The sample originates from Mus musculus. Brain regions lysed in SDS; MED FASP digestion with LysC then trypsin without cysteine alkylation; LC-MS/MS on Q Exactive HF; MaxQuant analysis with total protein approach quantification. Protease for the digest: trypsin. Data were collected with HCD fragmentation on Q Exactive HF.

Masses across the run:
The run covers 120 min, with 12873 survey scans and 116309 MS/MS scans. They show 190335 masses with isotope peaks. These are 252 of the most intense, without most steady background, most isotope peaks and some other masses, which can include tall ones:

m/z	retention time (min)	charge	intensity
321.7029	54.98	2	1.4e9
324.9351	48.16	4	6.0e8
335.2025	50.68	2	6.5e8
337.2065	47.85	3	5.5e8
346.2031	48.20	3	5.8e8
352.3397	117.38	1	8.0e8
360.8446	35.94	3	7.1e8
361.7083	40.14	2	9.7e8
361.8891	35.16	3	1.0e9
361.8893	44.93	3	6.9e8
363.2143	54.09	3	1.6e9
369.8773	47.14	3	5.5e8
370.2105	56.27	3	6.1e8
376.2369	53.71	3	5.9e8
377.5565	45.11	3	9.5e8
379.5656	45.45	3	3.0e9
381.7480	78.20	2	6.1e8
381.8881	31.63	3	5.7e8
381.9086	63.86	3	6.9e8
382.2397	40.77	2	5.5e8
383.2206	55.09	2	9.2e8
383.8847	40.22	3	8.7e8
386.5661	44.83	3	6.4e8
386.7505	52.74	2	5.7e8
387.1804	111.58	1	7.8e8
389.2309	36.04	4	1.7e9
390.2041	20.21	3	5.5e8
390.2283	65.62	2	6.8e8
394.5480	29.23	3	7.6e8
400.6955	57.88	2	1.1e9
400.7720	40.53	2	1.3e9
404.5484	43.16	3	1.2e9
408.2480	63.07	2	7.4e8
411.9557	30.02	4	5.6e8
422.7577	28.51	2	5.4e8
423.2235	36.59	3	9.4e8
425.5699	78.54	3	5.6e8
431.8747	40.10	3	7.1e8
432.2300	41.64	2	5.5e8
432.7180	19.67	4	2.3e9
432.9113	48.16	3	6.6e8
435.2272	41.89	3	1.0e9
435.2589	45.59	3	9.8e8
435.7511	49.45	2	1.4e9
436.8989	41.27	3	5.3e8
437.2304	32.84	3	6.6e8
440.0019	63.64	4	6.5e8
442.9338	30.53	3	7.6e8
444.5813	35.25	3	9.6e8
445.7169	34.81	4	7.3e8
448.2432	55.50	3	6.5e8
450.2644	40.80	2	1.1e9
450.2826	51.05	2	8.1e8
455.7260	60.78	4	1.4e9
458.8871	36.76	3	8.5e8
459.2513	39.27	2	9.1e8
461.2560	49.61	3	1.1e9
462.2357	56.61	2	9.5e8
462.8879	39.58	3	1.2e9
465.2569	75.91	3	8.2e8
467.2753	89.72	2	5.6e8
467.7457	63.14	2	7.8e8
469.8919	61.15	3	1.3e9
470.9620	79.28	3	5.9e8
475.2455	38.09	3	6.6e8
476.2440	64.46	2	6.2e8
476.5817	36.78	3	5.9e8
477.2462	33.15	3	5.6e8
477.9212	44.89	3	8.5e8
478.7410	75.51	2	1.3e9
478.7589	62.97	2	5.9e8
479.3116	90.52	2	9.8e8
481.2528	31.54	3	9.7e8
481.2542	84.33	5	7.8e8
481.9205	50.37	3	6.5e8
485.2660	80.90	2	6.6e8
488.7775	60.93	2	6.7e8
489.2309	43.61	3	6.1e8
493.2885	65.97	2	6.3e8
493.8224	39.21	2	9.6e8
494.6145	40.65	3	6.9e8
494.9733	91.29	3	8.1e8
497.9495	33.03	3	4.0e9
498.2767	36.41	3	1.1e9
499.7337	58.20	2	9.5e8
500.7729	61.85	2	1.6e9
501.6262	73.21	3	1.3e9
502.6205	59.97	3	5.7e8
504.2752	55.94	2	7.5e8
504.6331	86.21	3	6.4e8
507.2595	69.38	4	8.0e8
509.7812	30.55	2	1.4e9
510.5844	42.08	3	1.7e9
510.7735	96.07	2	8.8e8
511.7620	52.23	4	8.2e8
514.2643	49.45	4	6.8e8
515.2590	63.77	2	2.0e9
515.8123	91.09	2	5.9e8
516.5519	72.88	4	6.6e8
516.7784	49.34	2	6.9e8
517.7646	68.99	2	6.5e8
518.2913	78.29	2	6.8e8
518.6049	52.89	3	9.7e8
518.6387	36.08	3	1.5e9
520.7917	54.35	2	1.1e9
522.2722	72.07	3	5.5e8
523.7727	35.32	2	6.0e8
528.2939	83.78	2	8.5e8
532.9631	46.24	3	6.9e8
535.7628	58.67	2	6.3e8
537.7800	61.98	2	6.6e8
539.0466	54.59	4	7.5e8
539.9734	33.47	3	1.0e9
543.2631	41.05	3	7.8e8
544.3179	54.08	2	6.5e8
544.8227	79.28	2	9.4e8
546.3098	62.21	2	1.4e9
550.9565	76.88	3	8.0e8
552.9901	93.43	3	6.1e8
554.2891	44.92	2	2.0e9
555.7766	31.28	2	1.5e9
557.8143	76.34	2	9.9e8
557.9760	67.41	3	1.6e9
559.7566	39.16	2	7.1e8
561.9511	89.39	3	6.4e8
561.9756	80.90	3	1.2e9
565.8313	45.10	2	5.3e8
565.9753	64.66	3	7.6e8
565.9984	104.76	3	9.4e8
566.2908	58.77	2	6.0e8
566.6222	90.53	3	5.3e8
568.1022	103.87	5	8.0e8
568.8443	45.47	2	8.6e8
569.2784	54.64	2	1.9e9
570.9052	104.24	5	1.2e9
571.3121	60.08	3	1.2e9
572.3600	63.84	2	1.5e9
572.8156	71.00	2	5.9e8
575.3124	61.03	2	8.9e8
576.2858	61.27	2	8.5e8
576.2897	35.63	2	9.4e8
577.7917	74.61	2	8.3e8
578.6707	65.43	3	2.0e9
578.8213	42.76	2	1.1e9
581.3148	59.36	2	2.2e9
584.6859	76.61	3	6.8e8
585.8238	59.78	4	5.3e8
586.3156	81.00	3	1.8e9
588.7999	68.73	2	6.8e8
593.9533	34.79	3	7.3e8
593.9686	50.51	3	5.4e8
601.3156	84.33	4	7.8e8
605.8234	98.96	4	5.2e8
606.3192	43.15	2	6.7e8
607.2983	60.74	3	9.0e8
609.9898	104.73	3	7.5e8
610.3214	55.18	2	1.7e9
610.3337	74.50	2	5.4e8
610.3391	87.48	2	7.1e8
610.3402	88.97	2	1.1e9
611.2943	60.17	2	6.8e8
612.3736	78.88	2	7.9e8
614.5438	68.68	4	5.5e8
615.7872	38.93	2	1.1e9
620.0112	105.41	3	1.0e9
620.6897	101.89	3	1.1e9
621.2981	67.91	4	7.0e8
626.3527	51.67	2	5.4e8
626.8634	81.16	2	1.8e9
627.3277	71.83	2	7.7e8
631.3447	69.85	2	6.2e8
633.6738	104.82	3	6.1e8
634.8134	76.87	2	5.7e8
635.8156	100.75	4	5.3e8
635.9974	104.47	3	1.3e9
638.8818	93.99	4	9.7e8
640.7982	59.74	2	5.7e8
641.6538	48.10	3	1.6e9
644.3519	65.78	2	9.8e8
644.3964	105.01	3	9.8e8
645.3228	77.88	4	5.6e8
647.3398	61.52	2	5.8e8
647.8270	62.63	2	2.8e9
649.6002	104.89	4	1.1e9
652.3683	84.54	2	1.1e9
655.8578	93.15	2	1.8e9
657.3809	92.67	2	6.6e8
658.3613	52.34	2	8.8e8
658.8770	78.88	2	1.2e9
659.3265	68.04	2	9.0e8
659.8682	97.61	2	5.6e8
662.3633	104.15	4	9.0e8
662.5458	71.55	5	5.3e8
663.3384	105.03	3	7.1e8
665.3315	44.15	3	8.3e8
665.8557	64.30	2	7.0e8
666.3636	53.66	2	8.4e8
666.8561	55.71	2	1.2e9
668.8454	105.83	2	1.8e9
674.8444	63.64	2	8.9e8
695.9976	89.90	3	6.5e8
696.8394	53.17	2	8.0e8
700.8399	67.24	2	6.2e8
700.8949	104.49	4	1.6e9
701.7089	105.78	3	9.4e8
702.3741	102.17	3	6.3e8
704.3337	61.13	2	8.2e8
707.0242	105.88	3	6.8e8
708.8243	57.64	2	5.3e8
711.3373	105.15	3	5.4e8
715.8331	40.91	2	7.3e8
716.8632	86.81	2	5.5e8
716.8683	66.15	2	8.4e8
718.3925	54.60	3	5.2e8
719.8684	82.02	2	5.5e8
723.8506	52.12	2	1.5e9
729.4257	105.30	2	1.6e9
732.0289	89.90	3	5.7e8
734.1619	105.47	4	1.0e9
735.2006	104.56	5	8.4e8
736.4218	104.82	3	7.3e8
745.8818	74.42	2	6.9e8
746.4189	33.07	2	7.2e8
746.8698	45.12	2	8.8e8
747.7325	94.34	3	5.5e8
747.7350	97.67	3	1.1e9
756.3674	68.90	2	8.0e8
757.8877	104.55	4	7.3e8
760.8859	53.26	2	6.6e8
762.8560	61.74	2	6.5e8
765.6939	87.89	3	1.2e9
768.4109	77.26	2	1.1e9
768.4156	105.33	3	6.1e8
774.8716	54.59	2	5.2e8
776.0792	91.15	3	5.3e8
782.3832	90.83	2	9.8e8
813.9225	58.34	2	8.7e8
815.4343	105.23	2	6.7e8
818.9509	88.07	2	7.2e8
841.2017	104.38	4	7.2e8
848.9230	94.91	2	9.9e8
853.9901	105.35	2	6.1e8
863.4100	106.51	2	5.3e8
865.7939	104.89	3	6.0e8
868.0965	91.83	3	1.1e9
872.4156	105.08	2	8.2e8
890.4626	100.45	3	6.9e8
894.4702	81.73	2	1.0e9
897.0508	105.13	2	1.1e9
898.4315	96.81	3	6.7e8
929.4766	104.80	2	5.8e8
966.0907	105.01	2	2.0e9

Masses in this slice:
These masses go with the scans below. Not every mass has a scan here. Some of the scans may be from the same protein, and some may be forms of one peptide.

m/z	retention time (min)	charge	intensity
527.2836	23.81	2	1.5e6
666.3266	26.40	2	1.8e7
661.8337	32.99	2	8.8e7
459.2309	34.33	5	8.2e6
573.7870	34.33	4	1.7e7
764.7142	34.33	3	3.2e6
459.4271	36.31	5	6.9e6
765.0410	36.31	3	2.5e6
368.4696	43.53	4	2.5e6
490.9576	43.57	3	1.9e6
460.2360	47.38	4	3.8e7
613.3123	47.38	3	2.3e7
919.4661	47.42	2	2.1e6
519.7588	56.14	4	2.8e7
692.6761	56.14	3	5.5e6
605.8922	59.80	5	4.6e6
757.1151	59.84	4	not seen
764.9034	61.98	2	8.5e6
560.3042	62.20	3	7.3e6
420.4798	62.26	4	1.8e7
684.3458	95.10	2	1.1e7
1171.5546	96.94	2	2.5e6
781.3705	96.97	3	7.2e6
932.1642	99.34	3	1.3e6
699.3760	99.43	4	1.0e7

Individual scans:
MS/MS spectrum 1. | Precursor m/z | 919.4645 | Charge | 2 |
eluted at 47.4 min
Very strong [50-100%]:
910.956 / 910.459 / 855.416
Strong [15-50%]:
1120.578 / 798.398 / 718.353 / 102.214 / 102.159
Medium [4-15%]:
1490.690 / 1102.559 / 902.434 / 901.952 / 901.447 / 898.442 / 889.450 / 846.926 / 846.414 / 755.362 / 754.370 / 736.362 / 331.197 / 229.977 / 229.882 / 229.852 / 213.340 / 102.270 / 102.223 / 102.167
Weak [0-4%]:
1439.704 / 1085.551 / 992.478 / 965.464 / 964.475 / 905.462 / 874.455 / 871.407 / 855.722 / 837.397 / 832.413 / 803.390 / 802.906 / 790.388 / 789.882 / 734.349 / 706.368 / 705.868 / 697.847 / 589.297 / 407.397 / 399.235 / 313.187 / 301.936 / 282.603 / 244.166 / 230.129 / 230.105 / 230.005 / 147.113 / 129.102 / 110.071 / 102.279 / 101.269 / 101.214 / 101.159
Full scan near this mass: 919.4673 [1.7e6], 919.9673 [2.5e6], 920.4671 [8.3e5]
Assignments: y1 +K 147.113, y3 +PS 331.197, y6 +SGN 589.297, y7 +F 736.362, y9 +VE 964.475, y10 +R 1120.578, y13 +FGD 1439.704, y14²⁺ +R 798.398, b3 +LER 399.235, b6 +FGD 718.353, b7 +R 874.455, b9 +VE 1102.559, b13²⁺ 754.370, b14²⁺ +P 802.906, b15²⁺ +S 846.414, y1-H2O 129.102, y3-H2O 313.187, y14-NH3²⁺ 789.882, b9-NH3 1085.551, b13-NH3 1490.690, b15-H2O²⁺ 837.397, prec-H2O²⁺ 910.459, prec-NH3²⁺ 910.956, y14-NH3²⁺+i 790.388
Best candidate: LERFGDRVEFSGNPSK 0.99
From: Sodium channel regulatory subunit beta-2 (Scn2b, Q56A07)

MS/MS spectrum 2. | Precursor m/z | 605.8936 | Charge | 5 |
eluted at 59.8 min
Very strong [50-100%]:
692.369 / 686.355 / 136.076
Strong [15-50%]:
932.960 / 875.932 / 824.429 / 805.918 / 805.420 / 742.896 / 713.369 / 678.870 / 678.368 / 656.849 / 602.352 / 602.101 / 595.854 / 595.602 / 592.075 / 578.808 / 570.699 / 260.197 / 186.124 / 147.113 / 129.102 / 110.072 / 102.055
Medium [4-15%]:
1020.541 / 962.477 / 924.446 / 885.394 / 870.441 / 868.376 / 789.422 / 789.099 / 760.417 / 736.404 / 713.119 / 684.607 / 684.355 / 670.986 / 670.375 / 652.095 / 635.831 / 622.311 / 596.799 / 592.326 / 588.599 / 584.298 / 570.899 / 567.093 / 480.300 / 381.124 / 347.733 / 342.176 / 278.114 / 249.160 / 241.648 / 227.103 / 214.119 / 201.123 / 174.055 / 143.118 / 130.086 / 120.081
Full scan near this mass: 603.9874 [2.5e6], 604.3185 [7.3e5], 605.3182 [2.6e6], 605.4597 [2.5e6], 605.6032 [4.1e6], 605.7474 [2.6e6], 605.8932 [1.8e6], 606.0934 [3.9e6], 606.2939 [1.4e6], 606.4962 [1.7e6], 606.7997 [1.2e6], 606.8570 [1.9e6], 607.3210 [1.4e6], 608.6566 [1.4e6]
Assignments: y1 +K 147.113, y10²⁺ 578.808, y11²⁺ +N 635.831, y12²⁺ +T 686.355, y13²⁺ +I 742.896, y14²⁺ +Y 824.429, y15²⁺ +C 875.932, y16²⁺ +N 932.960, y16³⁺ 622.311, b2 +NV 214.119, b3 +Q 342.176, b5 +LE 584.298, b8 +DEG 885.394, y1-H2O 129.102, y1-NH3 130.086, y16-NH3²⁺ 924.446, b8-NH3 868.376, a2 186.124, int(YNC) 381.124, E immonium 102.055, H immonium 110.072, Y immonium 136.076
Best candidate: NVQLEDEGIYNCYITNPPDRHRGHGK 0.90
From: Sodium channel regulatory subunit beta-2 (Scn2b, Q56A07)

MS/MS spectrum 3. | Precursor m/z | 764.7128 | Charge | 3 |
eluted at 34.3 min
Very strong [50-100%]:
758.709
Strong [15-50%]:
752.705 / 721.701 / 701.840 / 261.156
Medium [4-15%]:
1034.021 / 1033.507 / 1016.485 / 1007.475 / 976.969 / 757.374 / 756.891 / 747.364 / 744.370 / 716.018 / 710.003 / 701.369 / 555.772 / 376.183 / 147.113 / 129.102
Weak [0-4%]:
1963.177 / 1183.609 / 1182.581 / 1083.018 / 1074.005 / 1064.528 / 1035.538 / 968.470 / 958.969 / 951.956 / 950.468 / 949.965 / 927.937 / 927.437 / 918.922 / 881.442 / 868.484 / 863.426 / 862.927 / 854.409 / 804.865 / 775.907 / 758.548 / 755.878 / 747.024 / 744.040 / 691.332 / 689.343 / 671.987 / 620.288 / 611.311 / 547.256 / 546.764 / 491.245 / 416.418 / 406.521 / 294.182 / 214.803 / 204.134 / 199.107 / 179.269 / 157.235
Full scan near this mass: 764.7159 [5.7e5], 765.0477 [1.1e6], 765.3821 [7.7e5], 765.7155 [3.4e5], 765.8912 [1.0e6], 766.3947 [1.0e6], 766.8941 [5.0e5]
Assignments: y1 +K 147.113, y2 +G 204.134, y3 +G 261.156, y4 +D 376.183, y9²⁺ 491.245, y10²⁺ +E 555.772, y11²⁺ +E 620.288, y15²⁺ 862.927, y16²⁺ +E 927.437, y17²⁺ +V 976.969, y18²⁺ +I 1033.507, y18³⁺ 689.343, y19³⁺ +P 721.701, b10 1182.581, b16²⁺ 958.969, b17²⁺ +D 1016.485, y1-H2O 129.102, y10-H2O²⁺ 546.764, y10-NH3²⁺ 547.256, y14-NH3²⁺ 804.865, y15-NH3²⁺ 854.409, y16-NH3²⁺ 918.922, y17-NH3²⁺ 968.470, b9-H2O 1035.538, b13-H2O²⁺ 775.907, b15-H2O²⁺ 881.442, b16-H2O²⁺ 949.965, b16-NH3²⁺ 950.468, b17-H2O²⁺ 1007.475, a2 199.107, prec-H2O³⁺ 758.709, y15²⁺+i 863.426, y16²⁺+i 927.937
Best candidate: EPIVEVRTEEERTPNHDGGK 0.99
From: Neural cell adhesion molecule 1 (Ncam1, P13595)

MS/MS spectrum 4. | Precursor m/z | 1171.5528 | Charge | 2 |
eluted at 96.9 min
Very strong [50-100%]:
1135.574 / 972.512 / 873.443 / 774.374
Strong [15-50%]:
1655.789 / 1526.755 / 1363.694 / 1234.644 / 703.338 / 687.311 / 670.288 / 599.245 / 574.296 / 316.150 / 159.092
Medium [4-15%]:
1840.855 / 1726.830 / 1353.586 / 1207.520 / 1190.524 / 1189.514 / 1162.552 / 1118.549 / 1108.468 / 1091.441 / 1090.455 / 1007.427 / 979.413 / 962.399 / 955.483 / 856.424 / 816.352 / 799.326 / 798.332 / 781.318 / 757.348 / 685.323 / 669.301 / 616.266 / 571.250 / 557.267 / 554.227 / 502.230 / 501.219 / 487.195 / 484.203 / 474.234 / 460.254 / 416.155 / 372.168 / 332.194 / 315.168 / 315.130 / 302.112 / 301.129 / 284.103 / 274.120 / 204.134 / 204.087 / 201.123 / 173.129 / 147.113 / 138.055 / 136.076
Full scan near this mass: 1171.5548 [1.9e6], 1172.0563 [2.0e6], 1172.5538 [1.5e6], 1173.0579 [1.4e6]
Assignments: y1 +K 147.113, y2 +G 204.134, y3 +Q 332.194, y4 +Q 460.254, y5 +N 574.296, y6 +E 703.338, y7 +A 774.374, y8 +V 873.443, y9 +V 972.512, y10 +Y 1135.574, y11 +V 1234.644, y12 +E 1363.694, y13 +Y 1526.755, y14 +E 1655.789, y15 +A 1726.830, y16 +N 1840.855, b2 +SL 201.123, b3 +D 316.150, b4 +W 502.230, b5 +N 616.266, b6 +A 687.311, b7 +E 816.352, b8 +Y 979.413, b9 +E 1108.468, b10 +V 1207.520, y3-NH3 315.168, y5-NH3 557.267, y6-H2O 685.323, y7-NH3 757.348, y8-NH3 856.424, y9-NH3 955.483, y10-NH3 1118.549, b5-NH3 599.245, b6-H2O 669.301, b6-NH3 670.288, b7-NH3 799.326, b8-NH3 962.399, b9-H2O 1090.455, b9-NH3 1091.441, b10-H2O 1189.514, a2 173.129, a4 474.234, prec-H2O²⁺ 1162.552, int(DW-CO) 274.120, int(WN) 301.129, int(DW) 302.112, int(NAE) 315.130, int(WNA) 372.168, int(DWN) 416.155, int(DWNA) 487.195, Y immonium 136.076, W immonium 159.092, b10-H2O+i 1190.524
Best candidate: SLDWNAEYEVYVVAENQQGK 0.99
From: Neural cell adhesion molecule 1 (Ncam1, P13595)

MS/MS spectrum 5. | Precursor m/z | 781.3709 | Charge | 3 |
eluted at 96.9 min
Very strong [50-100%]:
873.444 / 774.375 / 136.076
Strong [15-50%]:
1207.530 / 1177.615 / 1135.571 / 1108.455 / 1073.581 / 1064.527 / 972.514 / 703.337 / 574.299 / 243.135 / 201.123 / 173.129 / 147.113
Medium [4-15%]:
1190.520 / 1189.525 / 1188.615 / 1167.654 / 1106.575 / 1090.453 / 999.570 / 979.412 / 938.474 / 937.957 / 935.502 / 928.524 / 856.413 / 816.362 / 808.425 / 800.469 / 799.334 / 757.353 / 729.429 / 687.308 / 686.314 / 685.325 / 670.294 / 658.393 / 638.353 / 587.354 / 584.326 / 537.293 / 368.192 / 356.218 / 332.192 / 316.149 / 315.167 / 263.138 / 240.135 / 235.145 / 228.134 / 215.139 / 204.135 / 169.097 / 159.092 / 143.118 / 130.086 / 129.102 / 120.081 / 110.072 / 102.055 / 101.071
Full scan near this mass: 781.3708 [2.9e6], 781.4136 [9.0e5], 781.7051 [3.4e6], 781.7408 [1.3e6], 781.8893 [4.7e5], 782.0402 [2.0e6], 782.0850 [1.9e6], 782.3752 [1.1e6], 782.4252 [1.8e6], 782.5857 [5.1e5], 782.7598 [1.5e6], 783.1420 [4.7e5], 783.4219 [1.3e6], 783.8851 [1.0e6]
The same neutral mass as scan 4, at another charge and at about the same time. The peaks in common include that scan's y2, y3, y5, y6, y7, y8, y9 and y10.
Assignments: y1 +K 147.113, y2 +G 204.135, y3 +Q 332.192, y5 +NQ 574.299, y6 +E 703.337, y7 +A 774.375, y8 +V 873.444, y9 +V 972.514, y10 +Y 1135.571, b2 +SL 201.123, b3 +D 316.149, b6 +WNA 687.308, b7 +E 816.362, b8 +Y 979.412, b9 +E 1108.455, b10 +V 1207.530, y1-H2O 129.102, y1-NH3 130.086, y3-NH3 315.167, y6-H2O 685.325, y6-NH3 686.314, y7-NH3 757.353, y8-NH3 856.413, b6-NH3 670.294, b7-NH3 799.334, b9-H2O 1090.453, b10-H2O 1189.525, b10-NH3 1190.520, a2 173.129, int(VY-CO) 235.145, int(VY) 263.138, Q immonium 101.071, E immonium 102.055, Y immonium 136.076, W immonium 159.092
Best candidate: SLDWNAEYEVYVVAENQQGK 0.99
From: Neural cell adhesion molecule 1 (Ncam1, P13595)

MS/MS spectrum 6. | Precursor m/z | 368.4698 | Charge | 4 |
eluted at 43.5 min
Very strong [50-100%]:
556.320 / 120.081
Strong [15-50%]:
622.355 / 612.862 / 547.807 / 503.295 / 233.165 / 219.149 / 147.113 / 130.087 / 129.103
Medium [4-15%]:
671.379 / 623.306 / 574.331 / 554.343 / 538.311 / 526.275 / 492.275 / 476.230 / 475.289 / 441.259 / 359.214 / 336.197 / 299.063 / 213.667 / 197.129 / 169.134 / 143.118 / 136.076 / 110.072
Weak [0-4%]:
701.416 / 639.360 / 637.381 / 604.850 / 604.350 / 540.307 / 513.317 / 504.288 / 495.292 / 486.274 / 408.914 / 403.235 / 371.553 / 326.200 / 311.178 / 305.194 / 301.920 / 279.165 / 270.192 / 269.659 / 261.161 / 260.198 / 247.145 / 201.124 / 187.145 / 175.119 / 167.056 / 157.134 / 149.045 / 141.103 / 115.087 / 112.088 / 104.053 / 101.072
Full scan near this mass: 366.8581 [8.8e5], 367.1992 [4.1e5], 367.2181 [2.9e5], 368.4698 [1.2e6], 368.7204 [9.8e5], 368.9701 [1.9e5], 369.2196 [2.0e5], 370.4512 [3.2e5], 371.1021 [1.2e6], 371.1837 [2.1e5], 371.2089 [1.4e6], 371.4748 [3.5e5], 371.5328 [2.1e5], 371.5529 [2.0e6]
Assignments: y1 +K 147.113, y4 +ARE 503.295, y5 +A 574.331, y6 +P 671.379, y6²⁺ 336.197, y10²⁺ 556.320, y11²⁺ +I 612.862, y11³⁺ 408.914, b2 +VF 247.145, y1-H2O 129.103, y1-NH3 130.087, y4-NH3 486.274, y10-NH3²⁺ 547.807, y11-NH3²⁺ 604.350, a2 219.149, int(FI-CO) 233.165, int(FI) 261.161, int(RL) 270.192, int(GRLN) 441.259, R-NH3 immonium 112.088, F immonium 120.081, y11-NH3²⁺+i 604.850
Best candidate: VFIGRLNPAAREK 0.99
From: Serine/arginine-rich splicing factor 5 (Srsf5, O35326)

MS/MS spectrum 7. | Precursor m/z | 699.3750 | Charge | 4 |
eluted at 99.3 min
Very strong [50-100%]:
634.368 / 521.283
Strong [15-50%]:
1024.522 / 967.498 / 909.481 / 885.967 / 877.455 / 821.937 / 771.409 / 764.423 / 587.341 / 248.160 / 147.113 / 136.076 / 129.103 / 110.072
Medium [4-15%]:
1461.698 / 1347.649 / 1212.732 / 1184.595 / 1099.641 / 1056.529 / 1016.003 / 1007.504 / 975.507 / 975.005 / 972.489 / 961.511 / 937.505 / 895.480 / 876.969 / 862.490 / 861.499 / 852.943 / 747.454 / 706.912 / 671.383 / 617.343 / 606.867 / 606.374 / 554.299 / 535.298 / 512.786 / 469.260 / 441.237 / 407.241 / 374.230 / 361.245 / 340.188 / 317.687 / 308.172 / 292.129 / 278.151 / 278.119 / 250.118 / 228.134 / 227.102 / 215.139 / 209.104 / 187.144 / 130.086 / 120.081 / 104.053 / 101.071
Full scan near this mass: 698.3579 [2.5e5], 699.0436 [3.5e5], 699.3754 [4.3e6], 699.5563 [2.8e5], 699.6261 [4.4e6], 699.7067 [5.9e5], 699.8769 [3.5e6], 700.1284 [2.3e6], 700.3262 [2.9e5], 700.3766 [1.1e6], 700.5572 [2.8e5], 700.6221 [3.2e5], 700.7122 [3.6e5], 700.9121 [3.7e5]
Assignments: y1 +K 147.113, y2 +T 248.160, y3 +L 361.245, y5 +PE 587.341, y10 1099.641, y11 +L 1212.732, y11²⁺ 606.867, y13²⁺ +AE 706.912, y14²⁺ +D 764.423, y15²⁺ +D 821.937, y16²⁺ +Q 885.967, y17²⁺ +Y 967.498, y18²⁺ +N 1024.522, b2 +HA 209.104, b3 +V 308.172, b4 +V 407.241, b5 +N 521.283, b6 +L 634.368, b6²⁺ 317.687, b7 +I 747.454, b7²⁺ 374.230, b8 +N 861.499, b9²⁺ +Y 512.786, y1-H2O 129.103, y1-NH3 130.086, y16-H2O²⁺ 876.969, y16-NH3²⁺ 877.455, y18-NH3²⁺ 1016.003, b6-NH3 617.343, a6 606.374, int(LT-CO) 187.144, int(LT) 215.139, int(PE) 227.102, int(NL) 228.134, int(YQ) 292.129, int(IPE) 340.188, int(PELT) 441.237, Q immonium 101.071, H immonium 110.072, Y immonium 136.076
Best candidate: HAVVNLINYQDDAELATRAIPELTK 0.99
From: Catenin beta-1 (Ctnnb1, Q02248)

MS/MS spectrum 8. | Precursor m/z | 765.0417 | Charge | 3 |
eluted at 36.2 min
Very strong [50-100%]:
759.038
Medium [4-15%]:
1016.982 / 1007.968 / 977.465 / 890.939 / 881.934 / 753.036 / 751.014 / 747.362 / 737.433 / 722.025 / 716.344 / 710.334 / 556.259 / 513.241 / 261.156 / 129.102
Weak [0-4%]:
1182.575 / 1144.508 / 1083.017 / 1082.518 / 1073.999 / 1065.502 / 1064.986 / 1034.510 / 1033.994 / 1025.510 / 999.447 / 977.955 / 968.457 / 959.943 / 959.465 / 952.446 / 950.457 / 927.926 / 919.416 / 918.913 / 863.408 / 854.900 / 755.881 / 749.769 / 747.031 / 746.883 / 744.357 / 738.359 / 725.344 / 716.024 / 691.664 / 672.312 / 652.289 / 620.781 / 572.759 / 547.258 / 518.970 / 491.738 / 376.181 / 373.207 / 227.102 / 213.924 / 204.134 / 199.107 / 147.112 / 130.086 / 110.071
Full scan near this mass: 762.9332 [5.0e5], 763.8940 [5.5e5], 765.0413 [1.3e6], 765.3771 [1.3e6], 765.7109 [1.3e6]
Relative to scan 3, the neutral mass is about 0.99 Da heavier. Recurring here: scan 3's y1, y2, y3 and y4. Shifted by that mass, divided by the ion's charge: scan 3's b16²⁺ to 959.465, b17²⁺ to 1016.982, y9²⁺ to 491.738, y10²⁺ to 556.259, y11²⁺ to 620.781.
Assignments: y1 +K 147.112, y2 +G 204.134, y3 +G 261.156, y4 +D 376.181, y5 +H 513.241, y9²⁺ 491.738, y10²⁺ +E 556.259, y11²⁺ +E 620.781, y15²⁺ 863.408, y16²⁺ +E 927.926, y17²⁺ +V 977.465, y18²⁺ +I 1033.994, y19³⁺ +P 722.025, b2 +EP 227.102, b15²⁺ 890.939, b16²⁺ +H 959.465, b17²⁺ +D 1016.982, b19²⁺ +GG 1073.999, y1-H2O 129.102, y1-NH3 130.086, y10-H2O²⁺ 547.258, y15-NH3²⁺ 854.900, y16-NH3²⁺ 919.416, y17-H2O²⁺ 968.457, b15-H2O²⁺ 881.934, b16-H2O²⁺ 950.457, b17-H2O²⁺ 1007.968, b19-H2O²⁺ 1064.986, a2 199.107, prec-H2O³⁺ 759.038, H immonium 110.071
Best candidate: EPIVEVRTEEERTPN[Deamidated]HDGGK 0.90
From: Neural cell adhesion molecule 1 (Ncam1, P13595)

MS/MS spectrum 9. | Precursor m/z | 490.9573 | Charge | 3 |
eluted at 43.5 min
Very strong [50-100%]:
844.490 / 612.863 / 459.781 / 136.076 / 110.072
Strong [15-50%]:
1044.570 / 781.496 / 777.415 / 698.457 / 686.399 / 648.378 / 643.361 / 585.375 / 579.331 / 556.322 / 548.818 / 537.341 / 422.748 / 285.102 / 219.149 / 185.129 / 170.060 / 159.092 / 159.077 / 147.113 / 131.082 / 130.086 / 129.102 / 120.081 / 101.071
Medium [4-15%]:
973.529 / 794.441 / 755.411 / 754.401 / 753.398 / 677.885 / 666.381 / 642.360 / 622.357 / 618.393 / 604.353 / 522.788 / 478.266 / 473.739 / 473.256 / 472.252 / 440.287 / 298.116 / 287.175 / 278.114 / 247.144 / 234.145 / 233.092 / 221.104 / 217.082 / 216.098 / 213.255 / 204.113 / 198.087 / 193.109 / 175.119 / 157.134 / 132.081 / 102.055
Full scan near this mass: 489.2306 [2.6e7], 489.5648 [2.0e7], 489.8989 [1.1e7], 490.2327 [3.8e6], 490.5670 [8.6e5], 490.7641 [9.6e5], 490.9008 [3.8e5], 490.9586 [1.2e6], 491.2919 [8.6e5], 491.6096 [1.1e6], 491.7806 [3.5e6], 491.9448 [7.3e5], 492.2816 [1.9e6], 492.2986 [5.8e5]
Same neutral mass as scan 6, at another charge and at about the same time. Recurring here: scan 6's b2, y1, y10²⁺ and y11²⁺.
Assignments: y1 +K 147.113, y10²⁺ 556.322, y11²⁺ +I 612.863, y12²⁺ +F 686.399, b2 +VF 247.144, b5²⁺ +IGR 287.175, y1-H2O 129.102, y1-NH3 130.086, y11-NH3²⁺ 604.353, y12-NH3²⁺ 677.885, a2 219.149, E immonium 102.055, F immonium 120.081
Best candidate: VFIGRLNPAAREK 0.90
From: Serine/arginine-rich splicing factor 5 (Srsf5, O35326)
Likely also present: ASGVIAEPETTRIK [z=3] - b2 159.077, b3 216.098, y5 618.393, y7 844.490, y8 973.529, y9 1044.570

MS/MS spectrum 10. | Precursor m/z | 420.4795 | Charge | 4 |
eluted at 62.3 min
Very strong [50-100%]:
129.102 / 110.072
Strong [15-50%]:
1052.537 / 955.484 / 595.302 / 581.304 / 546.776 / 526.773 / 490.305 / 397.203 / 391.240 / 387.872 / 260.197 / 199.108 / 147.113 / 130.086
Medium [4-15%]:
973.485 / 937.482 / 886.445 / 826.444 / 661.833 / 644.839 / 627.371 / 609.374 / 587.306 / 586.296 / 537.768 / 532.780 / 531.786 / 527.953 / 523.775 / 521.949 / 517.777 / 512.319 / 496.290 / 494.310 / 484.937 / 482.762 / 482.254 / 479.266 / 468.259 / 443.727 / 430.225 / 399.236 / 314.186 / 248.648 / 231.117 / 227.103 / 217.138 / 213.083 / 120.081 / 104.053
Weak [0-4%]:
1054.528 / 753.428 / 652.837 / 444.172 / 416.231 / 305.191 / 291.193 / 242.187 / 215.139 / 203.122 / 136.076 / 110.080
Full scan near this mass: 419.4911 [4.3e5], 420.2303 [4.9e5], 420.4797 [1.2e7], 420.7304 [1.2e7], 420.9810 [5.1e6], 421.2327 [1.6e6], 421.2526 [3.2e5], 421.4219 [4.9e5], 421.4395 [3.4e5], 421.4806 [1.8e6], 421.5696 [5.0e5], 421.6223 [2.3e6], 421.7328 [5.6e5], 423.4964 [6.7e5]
Assignments: y1 +K 147.113, y2 +L 260.197, y3 +M 391.240, y4 +V 490.305, y5 +H 627.371, y5²⁺ 314.186, y8 +GSD 886.445, y8²⁺ 443.727, y9 +S 973.485, y13³⁺ 484.937, y14³⁺ +E 527.953, b2 +PE 227.103, b4 +IR 496.290, b4²⁺ 248.648, b5 +L 609.374, b5²⁺ 305.191, b10 1052.537, b10²⁺ 526.773, b11²⁺ +H 595.302, b11³⁺ 397.203, b12²⁺ +V 644.839, b12³⁺ 430.225, y1-H2O 129.102, y1-NH3 130.086, y2-H2O 242.187, b4-NH3 479.266, b11-H2O²⁺ 586.296, a2 199.108, int(VM-CO) 203.122, int(VM) 231.117, int(EIR) 399.236, int(PSGSD) 444.172, int(EIRL) 512.319, M immonium 104.053, H immonium 110.072
Best candidate: PEIRLPSGSDHVMLK 0.99
From: Neural cell adhesion molecule 1 (Ncam1, P13595)

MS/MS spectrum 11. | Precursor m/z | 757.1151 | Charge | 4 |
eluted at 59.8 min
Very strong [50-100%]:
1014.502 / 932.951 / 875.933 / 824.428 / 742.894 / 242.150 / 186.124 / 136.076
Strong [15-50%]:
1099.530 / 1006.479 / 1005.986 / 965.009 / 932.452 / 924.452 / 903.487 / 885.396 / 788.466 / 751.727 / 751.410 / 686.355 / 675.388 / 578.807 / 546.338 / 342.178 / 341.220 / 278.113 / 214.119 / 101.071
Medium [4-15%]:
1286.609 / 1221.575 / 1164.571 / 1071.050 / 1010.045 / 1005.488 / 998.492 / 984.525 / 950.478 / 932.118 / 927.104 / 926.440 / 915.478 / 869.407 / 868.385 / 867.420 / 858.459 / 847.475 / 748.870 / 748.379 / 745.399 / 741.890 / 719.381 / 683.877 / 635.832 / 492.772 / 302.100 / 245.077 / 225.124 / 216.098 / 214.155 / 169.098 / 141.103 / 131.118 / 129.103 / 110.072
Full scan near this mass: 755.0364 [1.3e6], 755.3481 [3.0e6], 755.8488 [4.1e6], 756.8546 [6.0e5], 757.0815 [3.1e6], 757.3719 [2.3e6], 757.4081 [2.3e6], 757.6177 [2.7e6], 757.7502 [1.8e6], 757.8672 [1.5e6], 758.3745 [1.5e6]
Same neutral mass as scan 2, at another charge and at about the same time. The peaks in common include scan 2's b8, y10²⁺, y11²⁺, y12²⁺, y13²⁺, y14²⁺, y15²⁺ and y16²⁺.
Assignments: y7 847.475, y10²⁺ +PPD 578.807, y11²⁺ +N 635.832, y12²⁺ +T 686.355, y13²⁺ +I 742.894, y14²⁺ +Y 824.428, y15²⁺ +C 875.933, y16²⁺ +N 932.951, y19²⁺ +GIY 1099.530, y21²⁺ +DE 1221.575, b2 +NV 214.119, b3 +Q 342.178, b8 885.396, b9 +I 998.492, y1-H2O 129.103, y15-NH3²⁺ 867.420, y16-NH3²⁺ 924.452, y17-H2O²⁺ 1005.488, a2 186.124, int(QL-CO) 214.155, int(TN) 216.098, int(QL) 242.150, int(ED) 245.077, int(YN) 278.113, int(DEG) 302.100, int(VQL) 341.220, Q immonium 101.071, H immonium 110.072, Y immonium 136.076
Best candidate: NVQLEDEGIYNCYITNPPDRHRGHGK 0.99
From: Sodium channel regulatory subunit beta-2 (Scn2b, Q56A07)

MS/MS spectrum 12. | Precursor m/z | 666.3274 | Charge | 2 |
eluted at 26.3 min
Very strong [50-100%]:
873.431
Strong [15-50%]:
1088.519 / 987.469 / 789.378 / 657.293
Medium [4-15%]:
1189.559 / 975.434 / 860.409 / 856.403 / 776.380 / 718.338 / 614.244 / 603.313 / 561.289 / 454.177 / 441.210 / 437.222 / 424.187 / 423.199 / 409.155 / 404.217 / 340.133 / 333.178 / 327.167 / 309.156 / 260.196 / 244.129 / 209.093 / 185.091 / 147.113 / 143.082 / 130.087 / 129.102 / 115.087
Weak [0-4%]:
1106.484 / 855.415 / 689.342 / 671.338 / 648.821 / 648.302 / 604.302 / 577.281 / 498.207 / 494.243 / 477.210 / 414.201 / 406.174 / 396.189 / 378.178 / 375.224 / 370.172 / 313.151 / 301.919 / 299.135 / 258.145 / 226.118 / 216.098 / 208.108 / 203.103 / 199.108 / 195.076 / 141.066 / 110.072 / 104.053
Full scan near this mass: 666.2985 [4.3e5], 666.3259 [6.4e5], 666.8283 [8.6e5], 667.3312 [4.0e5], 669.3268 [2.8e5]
Assignments: y1 +K 147.113, y2 +L 260.196, y3 +D 375.224, y5 +GE 561.289, y6 +Q 689.342, y7 +S 776.380, y8 +P 873.431, y8²⁺ 437.222, y9 +N 987.469, y9²⁺ 494.243, y10 +T 1088.519, y11 +T 1189.559, b2 +AA 143.082, b3 +T 244.129, y1-H2O 129.102, y1-NH3 130.087, y6-H2O 671.338, y8-H2O 855.415, y8-NH3 856.403, b3-H2O 226.118, b4-H2O 327.167, b5-H2O 441.210, a2 115.087, int(PS) 185.091, int(TT) 203.103, int(TN) 216.098, int(NPS) 299.135, int(TNP) 313.151, int(PSQG) 370.172, int(TTNP) 414.201, int(PSQGED) 614.244
Best candidate: AATTNPSQGEDLK 0.99
From: Neural cell adhesion molecule 1 (Ncam1, P13595)
Likely also present: QPMNAADGAAAGEK [z=2] - y3 333.178, y4 404.217, y7 603.313, y8 718.338, y9 789.378, y10 860.409

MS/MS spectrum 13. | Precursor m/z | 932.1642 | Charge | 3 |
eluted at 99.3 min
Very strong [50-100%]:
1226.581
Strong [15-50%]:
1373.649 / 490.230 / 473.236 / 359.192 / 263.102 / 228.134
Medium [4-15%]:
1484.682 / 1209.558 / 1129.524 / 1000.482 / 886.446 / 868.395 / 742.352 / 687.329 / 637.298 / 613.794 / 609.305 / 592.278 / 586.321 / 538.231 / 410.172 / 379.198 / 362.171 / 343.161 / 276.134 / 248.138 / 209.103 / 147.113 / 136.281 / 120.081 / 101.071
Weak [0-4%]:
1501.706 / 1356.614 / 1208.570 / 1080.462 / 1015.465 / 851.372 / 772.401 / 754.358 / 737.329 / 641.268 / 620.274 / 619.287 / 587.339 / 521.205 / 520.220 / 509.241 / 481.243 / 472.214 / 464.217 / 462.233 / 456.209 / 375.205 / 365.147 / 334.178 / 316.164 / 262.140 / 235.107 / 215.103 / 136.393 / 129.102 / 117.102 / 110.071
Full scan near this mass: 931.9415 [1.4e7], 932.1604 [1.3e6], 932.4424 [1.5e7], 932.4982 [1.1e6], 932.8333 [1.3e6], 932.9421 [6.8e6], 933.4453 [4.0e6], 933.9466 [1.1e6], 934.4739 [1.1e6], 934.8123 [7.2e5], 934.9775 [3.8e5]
The same neutral mass as scan 7, at another charge and at about the same time. The peaks in common include that scan's b2, y1 and y5.
Assignments: y1 +K 147.113, y5 587.339, b2 +HA 209.103, y1-H2O 129.102, Q immonium 101.071, H immonium 110.071
Best candidate: HAVVNLINYQDDAELATRAIPELTK 0.60 / something else 0.40
From: Catenin beta-1 (Ctnnb1, Q02248), if the peptide is right
Likely also present: FDVQFPENNWINPDK [z=2] - y2 262.140, b2 263.102, y3 359.192, b3 362.171, y4 473.236, b4 490.230, y5 586.321, b5 637.298, y6 772.401, y7 886.446, y8 1000.482, y9 1129.524, y10 1226.581, y11 1373.649, y12 1501.706

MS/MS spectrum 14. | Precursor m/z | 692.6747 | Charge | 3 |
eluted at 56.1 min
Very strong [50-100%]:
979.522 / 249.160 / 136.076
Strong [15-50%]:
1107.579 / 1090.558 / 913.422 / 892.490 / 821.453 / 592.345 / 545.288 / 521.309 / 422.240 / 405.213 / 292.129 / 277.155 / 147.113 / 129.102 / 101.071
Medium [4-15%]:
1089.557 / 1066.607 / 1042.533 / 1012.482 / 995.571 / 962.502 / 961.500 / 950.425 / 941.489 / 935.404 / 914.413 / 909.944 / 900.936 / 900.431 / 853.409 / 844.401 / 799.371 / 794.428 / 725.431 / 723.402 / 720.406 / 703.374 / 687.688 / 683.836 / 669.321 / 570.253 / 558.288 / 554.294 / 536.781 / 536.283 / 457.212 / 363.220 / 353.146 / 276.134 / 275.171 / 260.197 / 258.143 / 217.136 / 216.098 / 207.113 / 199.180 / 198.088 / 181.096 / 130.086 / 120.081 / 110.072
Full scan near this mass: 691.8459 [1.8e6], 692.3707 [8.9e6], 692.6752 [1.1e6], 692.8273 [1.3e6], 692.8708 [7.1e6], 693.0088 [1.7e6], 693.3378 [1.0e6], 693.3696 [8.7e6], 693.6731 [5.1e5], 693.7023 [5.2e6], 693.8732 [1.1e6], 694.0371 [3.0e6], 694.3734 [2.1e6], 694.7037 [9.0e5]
Assignments: y1 +K 147.113, y6 723.402, y7 +A 794.428, y8 +F 941.489, y9 +T 1042.533, b8 935.404, y1-H2O 129.102, y1-NH3 130.086, Q immonium 101.071, H immonium 110.072, F immonium 120.081
Best candidate: DFMRQAGEVTFADAHRPK 0.90
From: Serine/arginine-rich splicing factor 5 (Srsf5, O35326)
Likely also present: IMRPDDANVAGNVHGGTILK [z=3] - y2 260.197, y7 725.431, b7 799.371, b8 913.422, b9 1012.482, y11 1066.607

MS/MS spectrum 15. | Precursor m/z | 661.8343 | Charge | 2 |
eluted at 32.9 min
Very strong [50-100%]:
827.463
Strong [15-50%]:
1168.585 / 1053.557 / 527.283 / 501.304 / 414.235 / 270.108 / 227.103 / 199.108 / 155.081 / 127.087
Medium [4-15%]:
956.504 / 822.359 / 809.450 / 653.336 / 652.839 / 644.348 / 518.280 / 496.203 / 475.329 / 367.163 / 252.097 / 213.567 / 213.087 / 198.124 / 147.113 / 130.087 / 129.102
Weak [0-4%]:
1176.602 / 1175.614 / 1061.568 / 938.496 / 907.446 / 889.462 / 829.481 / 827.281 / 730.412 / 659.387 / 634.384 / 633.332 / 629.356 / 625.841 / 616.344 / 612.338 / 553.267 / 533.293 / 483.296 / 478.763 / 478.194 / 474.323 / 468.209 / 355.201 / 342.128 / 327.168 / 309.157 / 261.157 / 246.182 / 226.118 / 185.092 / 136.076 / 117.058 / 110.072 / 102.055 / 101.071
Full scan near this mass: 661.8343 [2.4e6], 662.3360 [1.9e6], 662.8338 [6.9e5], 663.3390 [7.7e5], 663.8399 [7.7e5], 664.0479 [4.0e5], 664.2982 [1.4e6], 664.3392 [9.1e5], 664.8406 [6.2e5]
Assignments: y1 +K 147.113, y2 +V 246.182, y5 +PGT 501.304, y6 +Q 629.356, y7 +T 730.412, y8 +P 827.463, y8²⁺ 414.235, y9 +E 956.504, y10 +P 1053.557, y10²⁺ 527.283, y11 +D 1168.585, b2 +GP 155.081, b3 +D 270.108, b4 +P 367.163, b5 +E 496.203, b8 +PTQ 822.359, y1-H2O 129.102, y1-NH3 130.087, y5-H2O 483.296, y6-NH3 612.338, y8-H2O 809.450, y9-H2O 938.496, y10-H2O²⁺ 518.280, b3-H2O 252.097, b5-H2O 478.194, a2 127.087, a5 468.209, int(PD-CO) 185.092, int(QP-CO) 198.124, int(PT) 199.108, int(PD) 213.087, int(QP) 226.118, int(PE) 227.103, int(PTQ-H2O) 309.157, int(PTQ) 327.168, int(DPE) 342.128, int(PGTV) 355.201, Q immonium 101.071, E immonium 102.055
Best candidate: GPDPEPTQPGTVK 0.99
From: Neural cell adhesion molecule 1 (Ncam1, P13595)

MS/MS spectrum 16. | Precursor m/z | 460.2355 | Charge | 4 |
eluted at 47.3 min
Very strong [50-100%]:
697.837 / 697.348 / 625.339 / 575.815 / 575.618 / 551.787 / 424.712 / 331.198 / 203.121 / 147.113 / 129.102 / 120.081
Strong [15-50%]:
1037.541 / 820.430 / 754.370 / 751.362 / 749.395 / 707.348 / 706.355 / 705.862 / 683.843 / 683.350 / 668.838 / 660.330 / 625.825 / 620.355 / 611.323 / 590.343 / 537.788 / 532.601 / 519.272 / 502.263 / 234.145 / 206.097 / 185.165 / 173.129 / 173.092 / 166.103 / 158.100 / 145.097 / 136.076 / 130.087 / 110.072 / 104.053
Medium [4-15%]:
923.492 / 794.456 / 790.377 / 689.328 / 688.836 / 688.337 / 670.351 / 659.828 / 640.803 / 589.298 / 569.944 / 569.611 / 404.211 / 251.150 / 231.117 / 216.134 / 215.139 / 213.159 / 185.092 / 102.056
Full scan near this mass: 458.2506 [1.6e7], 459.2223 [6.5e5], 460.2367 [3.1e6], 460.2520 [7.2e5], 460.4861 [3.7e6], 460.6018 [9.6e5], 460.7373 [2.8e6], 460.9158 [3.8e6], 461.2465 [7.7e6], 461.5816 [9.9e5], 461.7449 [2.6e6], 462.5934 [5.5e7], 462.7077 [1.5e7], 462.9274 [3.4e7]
The same neutral mass as scan 1, at another charge and at about the same time. The peaks in common include scan 1's b13²⁺, y1, y3 and y6.
Assignments: y1 +K 147.113, y2 +S 234.145, y3 +P 331.198, y3²⁺ 166.103, y5 +GN 502.263, y6 +S 589.298, y14³⁺ 532.601, y15³⁺ +E 575.618, b9²⁺ 551.787, b11²⁺ +FS 668.838, b12²⁺ +G 697.348, b13²⁺ +N 754.370, y1-H2O 129.102, y1-NH3 130.087, y2-H2O 216.134, b11-H2O²⁺ 659.828, b11-NH3²⁺ 660.330, b12-H2O²⁺ 688.337, b12-NH3²⁺ 688.836, a2 215.139, E immonium 102.056, F immonium 120.081
Best candidate: LERFGDRVEFSGNPSK 0.99
From: Sodium channel regulatory subunit beta-2 (Scn2b, Q56A07)

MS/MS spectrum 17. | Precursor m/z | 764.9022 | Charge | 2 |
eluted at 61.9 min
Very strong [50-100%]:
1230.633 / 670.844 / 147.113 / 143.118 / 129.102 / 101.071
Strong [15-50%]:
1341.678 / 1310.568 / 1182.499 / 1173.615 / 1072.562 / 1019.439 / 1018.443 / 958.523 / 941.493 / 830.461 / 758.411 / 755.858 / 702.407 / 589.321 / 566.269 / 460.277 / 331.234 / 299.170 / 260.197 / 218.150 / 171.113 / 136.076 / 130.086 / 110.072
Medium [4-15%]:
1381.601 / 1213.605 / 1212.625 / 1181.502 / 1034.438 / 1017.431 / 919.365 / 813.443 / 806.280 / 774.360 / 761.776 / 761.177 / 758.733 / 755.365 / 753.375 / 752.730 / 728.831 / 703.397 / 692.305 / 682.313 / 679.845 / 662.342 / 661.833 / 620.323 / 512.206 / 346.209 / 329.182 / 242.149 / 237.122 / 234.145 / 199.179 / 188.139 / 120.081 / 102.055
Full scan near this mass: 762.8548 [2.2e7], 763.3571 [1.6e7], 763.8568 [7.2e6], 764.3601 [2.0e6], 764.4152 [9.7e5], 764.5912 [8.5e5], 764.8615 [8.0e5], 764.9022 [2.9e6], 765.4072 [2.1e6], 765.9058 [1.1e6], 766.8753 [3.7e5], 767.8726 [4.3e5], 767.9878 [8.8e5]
Assignments: y1 +K 147.113, y2 +L 260.197, y3 +A 331.234, y4 +E 460.277, y5 +E 589.321, y6 +L 702.407, y7 +Q 830.461, y8 +Q 958.523, y9 +N 1072.562, y10 +T 1173.615, y11 +G 1230.633, y12²⁺ +Q 679.845, b2 +GL 171.113, b3 +Q 299.170, y1-H2O 129.102, y1-NH3 130.086, y7-NH3 813.443, y8-NH3 941.493, y11-H2O 1212.625, y11-NH3 1213.605, y12-NH3 1341.678, y12-H2O²⁺ 670.844, b7-NH3 682.313, a2 143.118, int(LQ) 242.149, Q immonium 101.071, E immonium 102.055
Best candidate: GLQGTNQQLEEALK 0.99
From: Guanosine-3',5'-bis(diphosphate) 3'-pyrophosphohydrolase MESH1 (Hddc3, Q9D114)

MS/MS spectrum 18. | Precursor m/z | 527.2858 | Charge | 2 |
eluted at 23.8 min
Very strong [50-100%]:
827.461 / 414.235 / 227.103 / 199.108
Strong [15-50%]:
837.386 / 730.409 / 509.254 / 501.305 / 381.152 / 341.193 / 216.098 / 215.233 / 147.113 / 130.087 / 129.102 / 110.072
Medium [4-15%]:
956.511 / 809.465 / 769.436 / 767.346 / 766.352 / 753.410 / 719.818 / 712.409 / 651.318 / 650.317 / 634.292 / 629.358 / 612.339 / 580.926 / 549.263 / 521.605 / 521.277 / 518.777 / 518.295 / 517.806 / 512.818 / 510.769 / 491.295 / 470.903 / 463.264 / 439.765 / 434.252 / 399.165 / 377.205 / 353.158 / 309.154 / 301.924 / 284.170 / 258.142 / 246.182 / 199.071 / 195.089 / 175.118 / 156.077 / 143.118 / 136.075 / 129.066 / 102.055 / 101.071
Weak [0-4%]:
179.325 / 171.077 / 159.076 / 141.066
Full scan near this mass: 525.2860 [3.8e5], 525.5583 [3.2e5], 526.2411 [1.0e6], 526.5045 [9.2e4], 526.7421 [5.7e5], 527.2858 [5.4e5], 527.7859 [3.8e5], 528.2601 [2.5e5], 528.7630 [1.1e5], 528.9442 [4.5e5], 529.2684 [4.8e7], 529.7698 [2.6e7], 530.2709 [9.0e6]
Against scan 15, the neutral mass is about 269.10 Da lighter. Recurring here: scan 15's y1, y2, y5, y6, y7, y8, y8²⁺ and y9. Moved by the same mass: that scan's b5 to 227.103 (b2 here).
Assignments: y1 +K 147.113, y2 +V 246.182, y5 +PGT 501.305, y6 +Q 629.358, y7 +T 730.409, y8 +P 827.461, y8²⁺ 414.235, y9 +E 956.511, b2 +PE 227.103, b6 650.317, y1-H2O 129.102, y1-NH3 130.087, y6-NH3 612.339, y7-H2O 712.409, a2 199.108, prec-NH3²⁺ 518.777, int(GT-H2O) 141.066, int(GT) 159.076, Q immonium 101.071, E immonium 102.055
Best candidate: PEPTQPGTVK 0.99
From: Neural cell adhesion molecule 1 (Ncam1, P13595)

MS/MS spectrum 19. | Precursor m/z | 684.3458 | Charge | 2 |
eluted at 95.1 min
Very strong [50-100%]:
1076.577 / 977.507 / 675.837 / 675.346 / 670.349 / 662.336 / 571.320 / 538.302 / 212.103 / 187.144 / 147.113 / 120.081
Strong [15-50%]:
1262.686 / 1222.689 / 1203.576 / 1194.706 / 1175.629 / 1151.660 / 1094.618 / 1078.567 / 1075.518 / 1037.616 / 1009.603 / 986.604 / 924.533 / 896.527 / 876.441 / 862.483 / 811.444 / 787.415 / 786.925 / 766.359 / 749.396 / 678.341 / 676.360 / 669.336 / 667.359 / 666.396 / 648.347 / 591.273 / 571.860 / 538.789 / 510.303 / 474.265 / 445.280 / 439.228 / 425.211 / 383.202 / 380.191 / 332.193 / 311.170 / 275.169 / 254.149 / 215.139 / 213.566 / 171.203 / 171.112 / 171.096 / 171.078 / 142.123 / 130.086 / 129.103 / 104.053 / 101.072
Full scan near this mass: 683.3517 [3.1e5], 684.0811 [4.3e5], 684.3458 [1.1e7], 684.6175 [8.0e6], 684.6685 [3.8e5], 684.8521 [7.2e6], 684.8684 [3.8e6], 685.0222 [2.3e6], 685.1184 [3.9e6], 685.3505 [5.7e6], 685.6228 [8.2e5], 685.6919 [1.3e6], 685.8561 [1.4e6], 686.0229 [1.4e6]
Assignments: -
Best candidate: none found

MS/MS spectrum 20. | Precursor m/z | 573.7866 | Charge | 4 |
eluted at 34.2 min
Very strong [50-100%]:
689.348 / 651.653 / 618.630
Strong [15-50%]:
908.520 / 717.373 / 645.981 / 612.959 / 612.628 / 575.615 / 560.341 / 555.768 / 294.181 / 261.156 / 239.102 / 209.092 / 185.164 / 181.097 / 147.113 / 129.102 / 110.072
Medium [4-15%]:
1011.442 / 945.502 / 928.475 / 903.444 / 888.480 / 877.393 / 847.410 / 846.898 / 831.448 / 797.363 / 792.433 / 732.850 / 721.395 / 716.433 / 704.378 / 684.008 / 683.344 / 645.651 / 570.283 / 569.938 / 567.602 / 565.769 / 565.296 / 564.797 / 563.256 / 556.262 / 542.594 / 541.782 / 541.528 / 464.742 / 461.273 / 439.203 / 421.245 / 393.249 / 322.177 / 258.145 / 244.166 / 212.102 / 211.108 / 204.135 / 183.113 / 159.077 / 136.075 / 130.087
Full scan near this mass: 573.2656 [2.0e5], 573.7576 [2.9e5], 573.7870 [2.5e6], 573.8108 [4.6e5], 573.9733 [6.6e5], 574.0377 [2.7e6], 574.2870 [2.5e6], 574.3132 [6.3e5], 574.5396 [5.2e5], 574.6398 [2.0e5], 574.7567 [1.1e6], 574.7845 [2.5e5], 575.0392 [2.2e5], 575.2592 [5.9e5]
The same neutral mass as scan 3, in a different charge state and at about the same time. Recurring here: that scan's y1, y2, y3, y10²⁺ and y18³⁺.
Assignments: y1 +K 147.113, y2 +G 204.135, y3 +G 261.156, y10²⁺ 555.768, y14³⁺ 542.594, y15³⁺ +V 575.615, y16³⁺ +E 618.630, y17³⁺ +V 651.653, y18³⁺ +I 689.348, y19⁴⁺ +P 541.528, y1-H2O 129.102, y1-NH3 130.087, b2-H2O 209.092, b3-H2O 322.177, b4-H2O 421.245, int(PN) 212.102, H immonium 110.072, y19⁴⁺+i 541.782
Best candidate: EPIVEVRTEEERTPNHDGGK 0.90
From: Neural cell adhesion molecule 1 (Ncam1, P13595)

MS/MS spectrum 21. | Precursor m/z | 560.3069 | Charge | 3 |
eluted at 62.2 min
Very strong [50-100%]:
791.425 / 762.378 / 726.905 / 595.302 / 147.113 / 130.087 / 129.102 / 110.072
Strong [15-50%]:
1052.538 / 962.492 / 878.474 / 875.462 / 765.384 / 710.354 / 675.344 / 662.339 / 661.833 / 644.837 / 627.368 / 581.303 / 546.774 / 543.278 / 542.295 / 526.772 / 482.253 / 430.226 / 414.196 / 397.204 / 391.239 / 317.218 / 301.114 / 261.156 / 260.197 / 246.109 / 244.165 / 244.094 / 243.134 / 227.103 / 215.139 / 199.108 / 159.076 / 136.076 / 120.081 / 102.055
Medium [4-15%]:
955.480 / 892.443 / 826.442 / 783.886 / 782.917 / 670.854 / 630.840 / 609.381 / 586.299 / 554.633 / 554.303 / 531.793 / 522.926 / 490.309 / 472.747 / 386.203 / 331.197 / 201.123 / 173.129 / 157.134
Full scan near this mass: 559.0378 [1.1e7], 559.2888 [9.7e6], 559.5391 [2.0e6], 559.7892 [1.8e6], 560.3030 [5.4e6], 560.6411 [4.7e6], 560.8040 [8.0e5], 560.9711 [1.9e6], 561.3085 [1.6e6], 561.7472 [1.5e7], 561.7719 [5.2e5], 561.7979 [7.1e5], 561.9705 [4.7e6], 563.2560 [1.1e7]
The same neutral mass as scan 10, at another charge and at about the same time. The peaks in common include scan 10's b10²⁺, b11²⁺, b12²⁺, y1, y2, y3, y4 and y5.
Assignments: y1 +K 147.113, y2 +L 260.197, y3 +M 391.239, y4 +V 490.309, y5 +H 627.368, y13²⁺ 726.905, y14²⁺ +E 791.425, b2 +PE 227.103, b10 1052.538, b10²⁺ 526.772, b11²⁺ +H 595.302, b12²⁺ +V 644.837, b13²⁺ +M 710.354, y1-H2O 129.102, y1-NH3 130.087, y14-NH3²⁺ 782.917, b11-H2O²⁺ 586.299, a2 199.108, prec-H2O³⁺ 554.303, prec-NH3³⁺ 554.633, int(EI-CO) 215.139, int(EI) 243.134, E immonium 102.055, H immonium 110.072
Best candidate: PEIRLPSGSDHVMLK 0.99
From: Neural cell adhesion molecule 1 (Ncam1, P13595)

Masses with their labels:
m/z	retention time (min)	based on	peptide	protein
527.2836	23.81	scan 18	PEPTQPGTVK	Ncam1
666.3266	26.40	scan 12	AATTNPSQGEDLK	Ncam1
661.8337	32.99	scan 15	GPDPEPTQPGTVK	Ncam1
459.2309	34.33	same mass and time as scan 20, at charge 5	EPIVEVRTEEERTPNHDGGK	Ncam1
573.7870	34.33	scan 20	EPIVEVRTEEERTPNHDGGK	Ncam1
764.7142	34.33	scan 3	EPIVEVRTEEERTPNHDGGK	Ncam1
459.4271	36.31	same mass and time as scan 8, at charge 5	EPIVEVRTEEERTPN[Deamidated]HDGGK	Ncam1
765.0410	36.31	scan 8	EPIVEVRTEEERTPN[Deamidated]HDGGK	Ncam1
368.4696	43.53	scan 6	VFIGRLNPAAREK	Srsf5
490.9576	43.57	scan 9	VFIGRLNPAAREK	Srsf5
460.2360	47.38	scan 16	LERFGDRVEFSGNPSK	Scn2b
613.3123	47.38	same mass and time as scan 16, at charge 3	LERFGDRVEFSGNPSK	Scn2b
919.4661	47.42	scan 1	LERFGDRVEFSGNPSK	Scn2b
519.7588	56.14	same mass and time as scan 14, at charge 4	DFMRQAGEVTFADAHRPK	Srsf5
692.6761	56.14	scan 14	DFMRQAGEVTFADAHRPK	Srsf5
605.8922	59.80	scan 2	NVQLEDEGIYNCYITNPPDRHRGHGK	Scn2b
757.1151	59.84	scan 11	NVQLEDEGIYNCYITNPPDRHRGHGK	Scn2b
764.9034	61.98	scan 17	GLQGTNQQLEEALK	Hddc3
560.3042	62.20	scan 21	PEIRLPSGSDHVMLK	Ncam1
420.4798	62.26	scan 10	PEIRLPSGSDHVMLK	Ncam1
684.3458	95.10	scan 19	not assigned	-
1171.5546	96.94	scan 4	SLDWNAEYEVYVVAENQQGK	Ncam1
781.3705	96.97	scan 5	SLDWNAEYEVYVVAENQQGK	Ncam1
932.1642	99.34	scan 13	HAVVNLINYQDDAELATRAIPELTK (uncertain)	Ctnnb1, if the peptide is right
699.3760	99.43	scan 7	HAVVNLINYQDDAELATRAIPELTK	Ctnnb1

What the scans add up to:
- Scans 1, 2, 11 and 16: 2 peptides of Sodium channel regulatory subunit beta-2 (Scn2b, Q56A07). These scans cover residues 92-107 and 116-141 of its 215 residues.
- Scans 3, 4, 5, 8, 10, 12, 15, 18, 20 and 21: 6 peptides of Neural cell adhesion molecule 1 (Ncam1, P13595). These scans cover residues 648-682, 776-795, 982-994 and 1010-1022 of its 1115 residues.
- Scans 6, 9 and 14: 2 peptides of Serine/arginine-rich splicing factor 5 (Srsf5, O35326). These scans cover residues 6-18 and 126-143 of its 269 residues.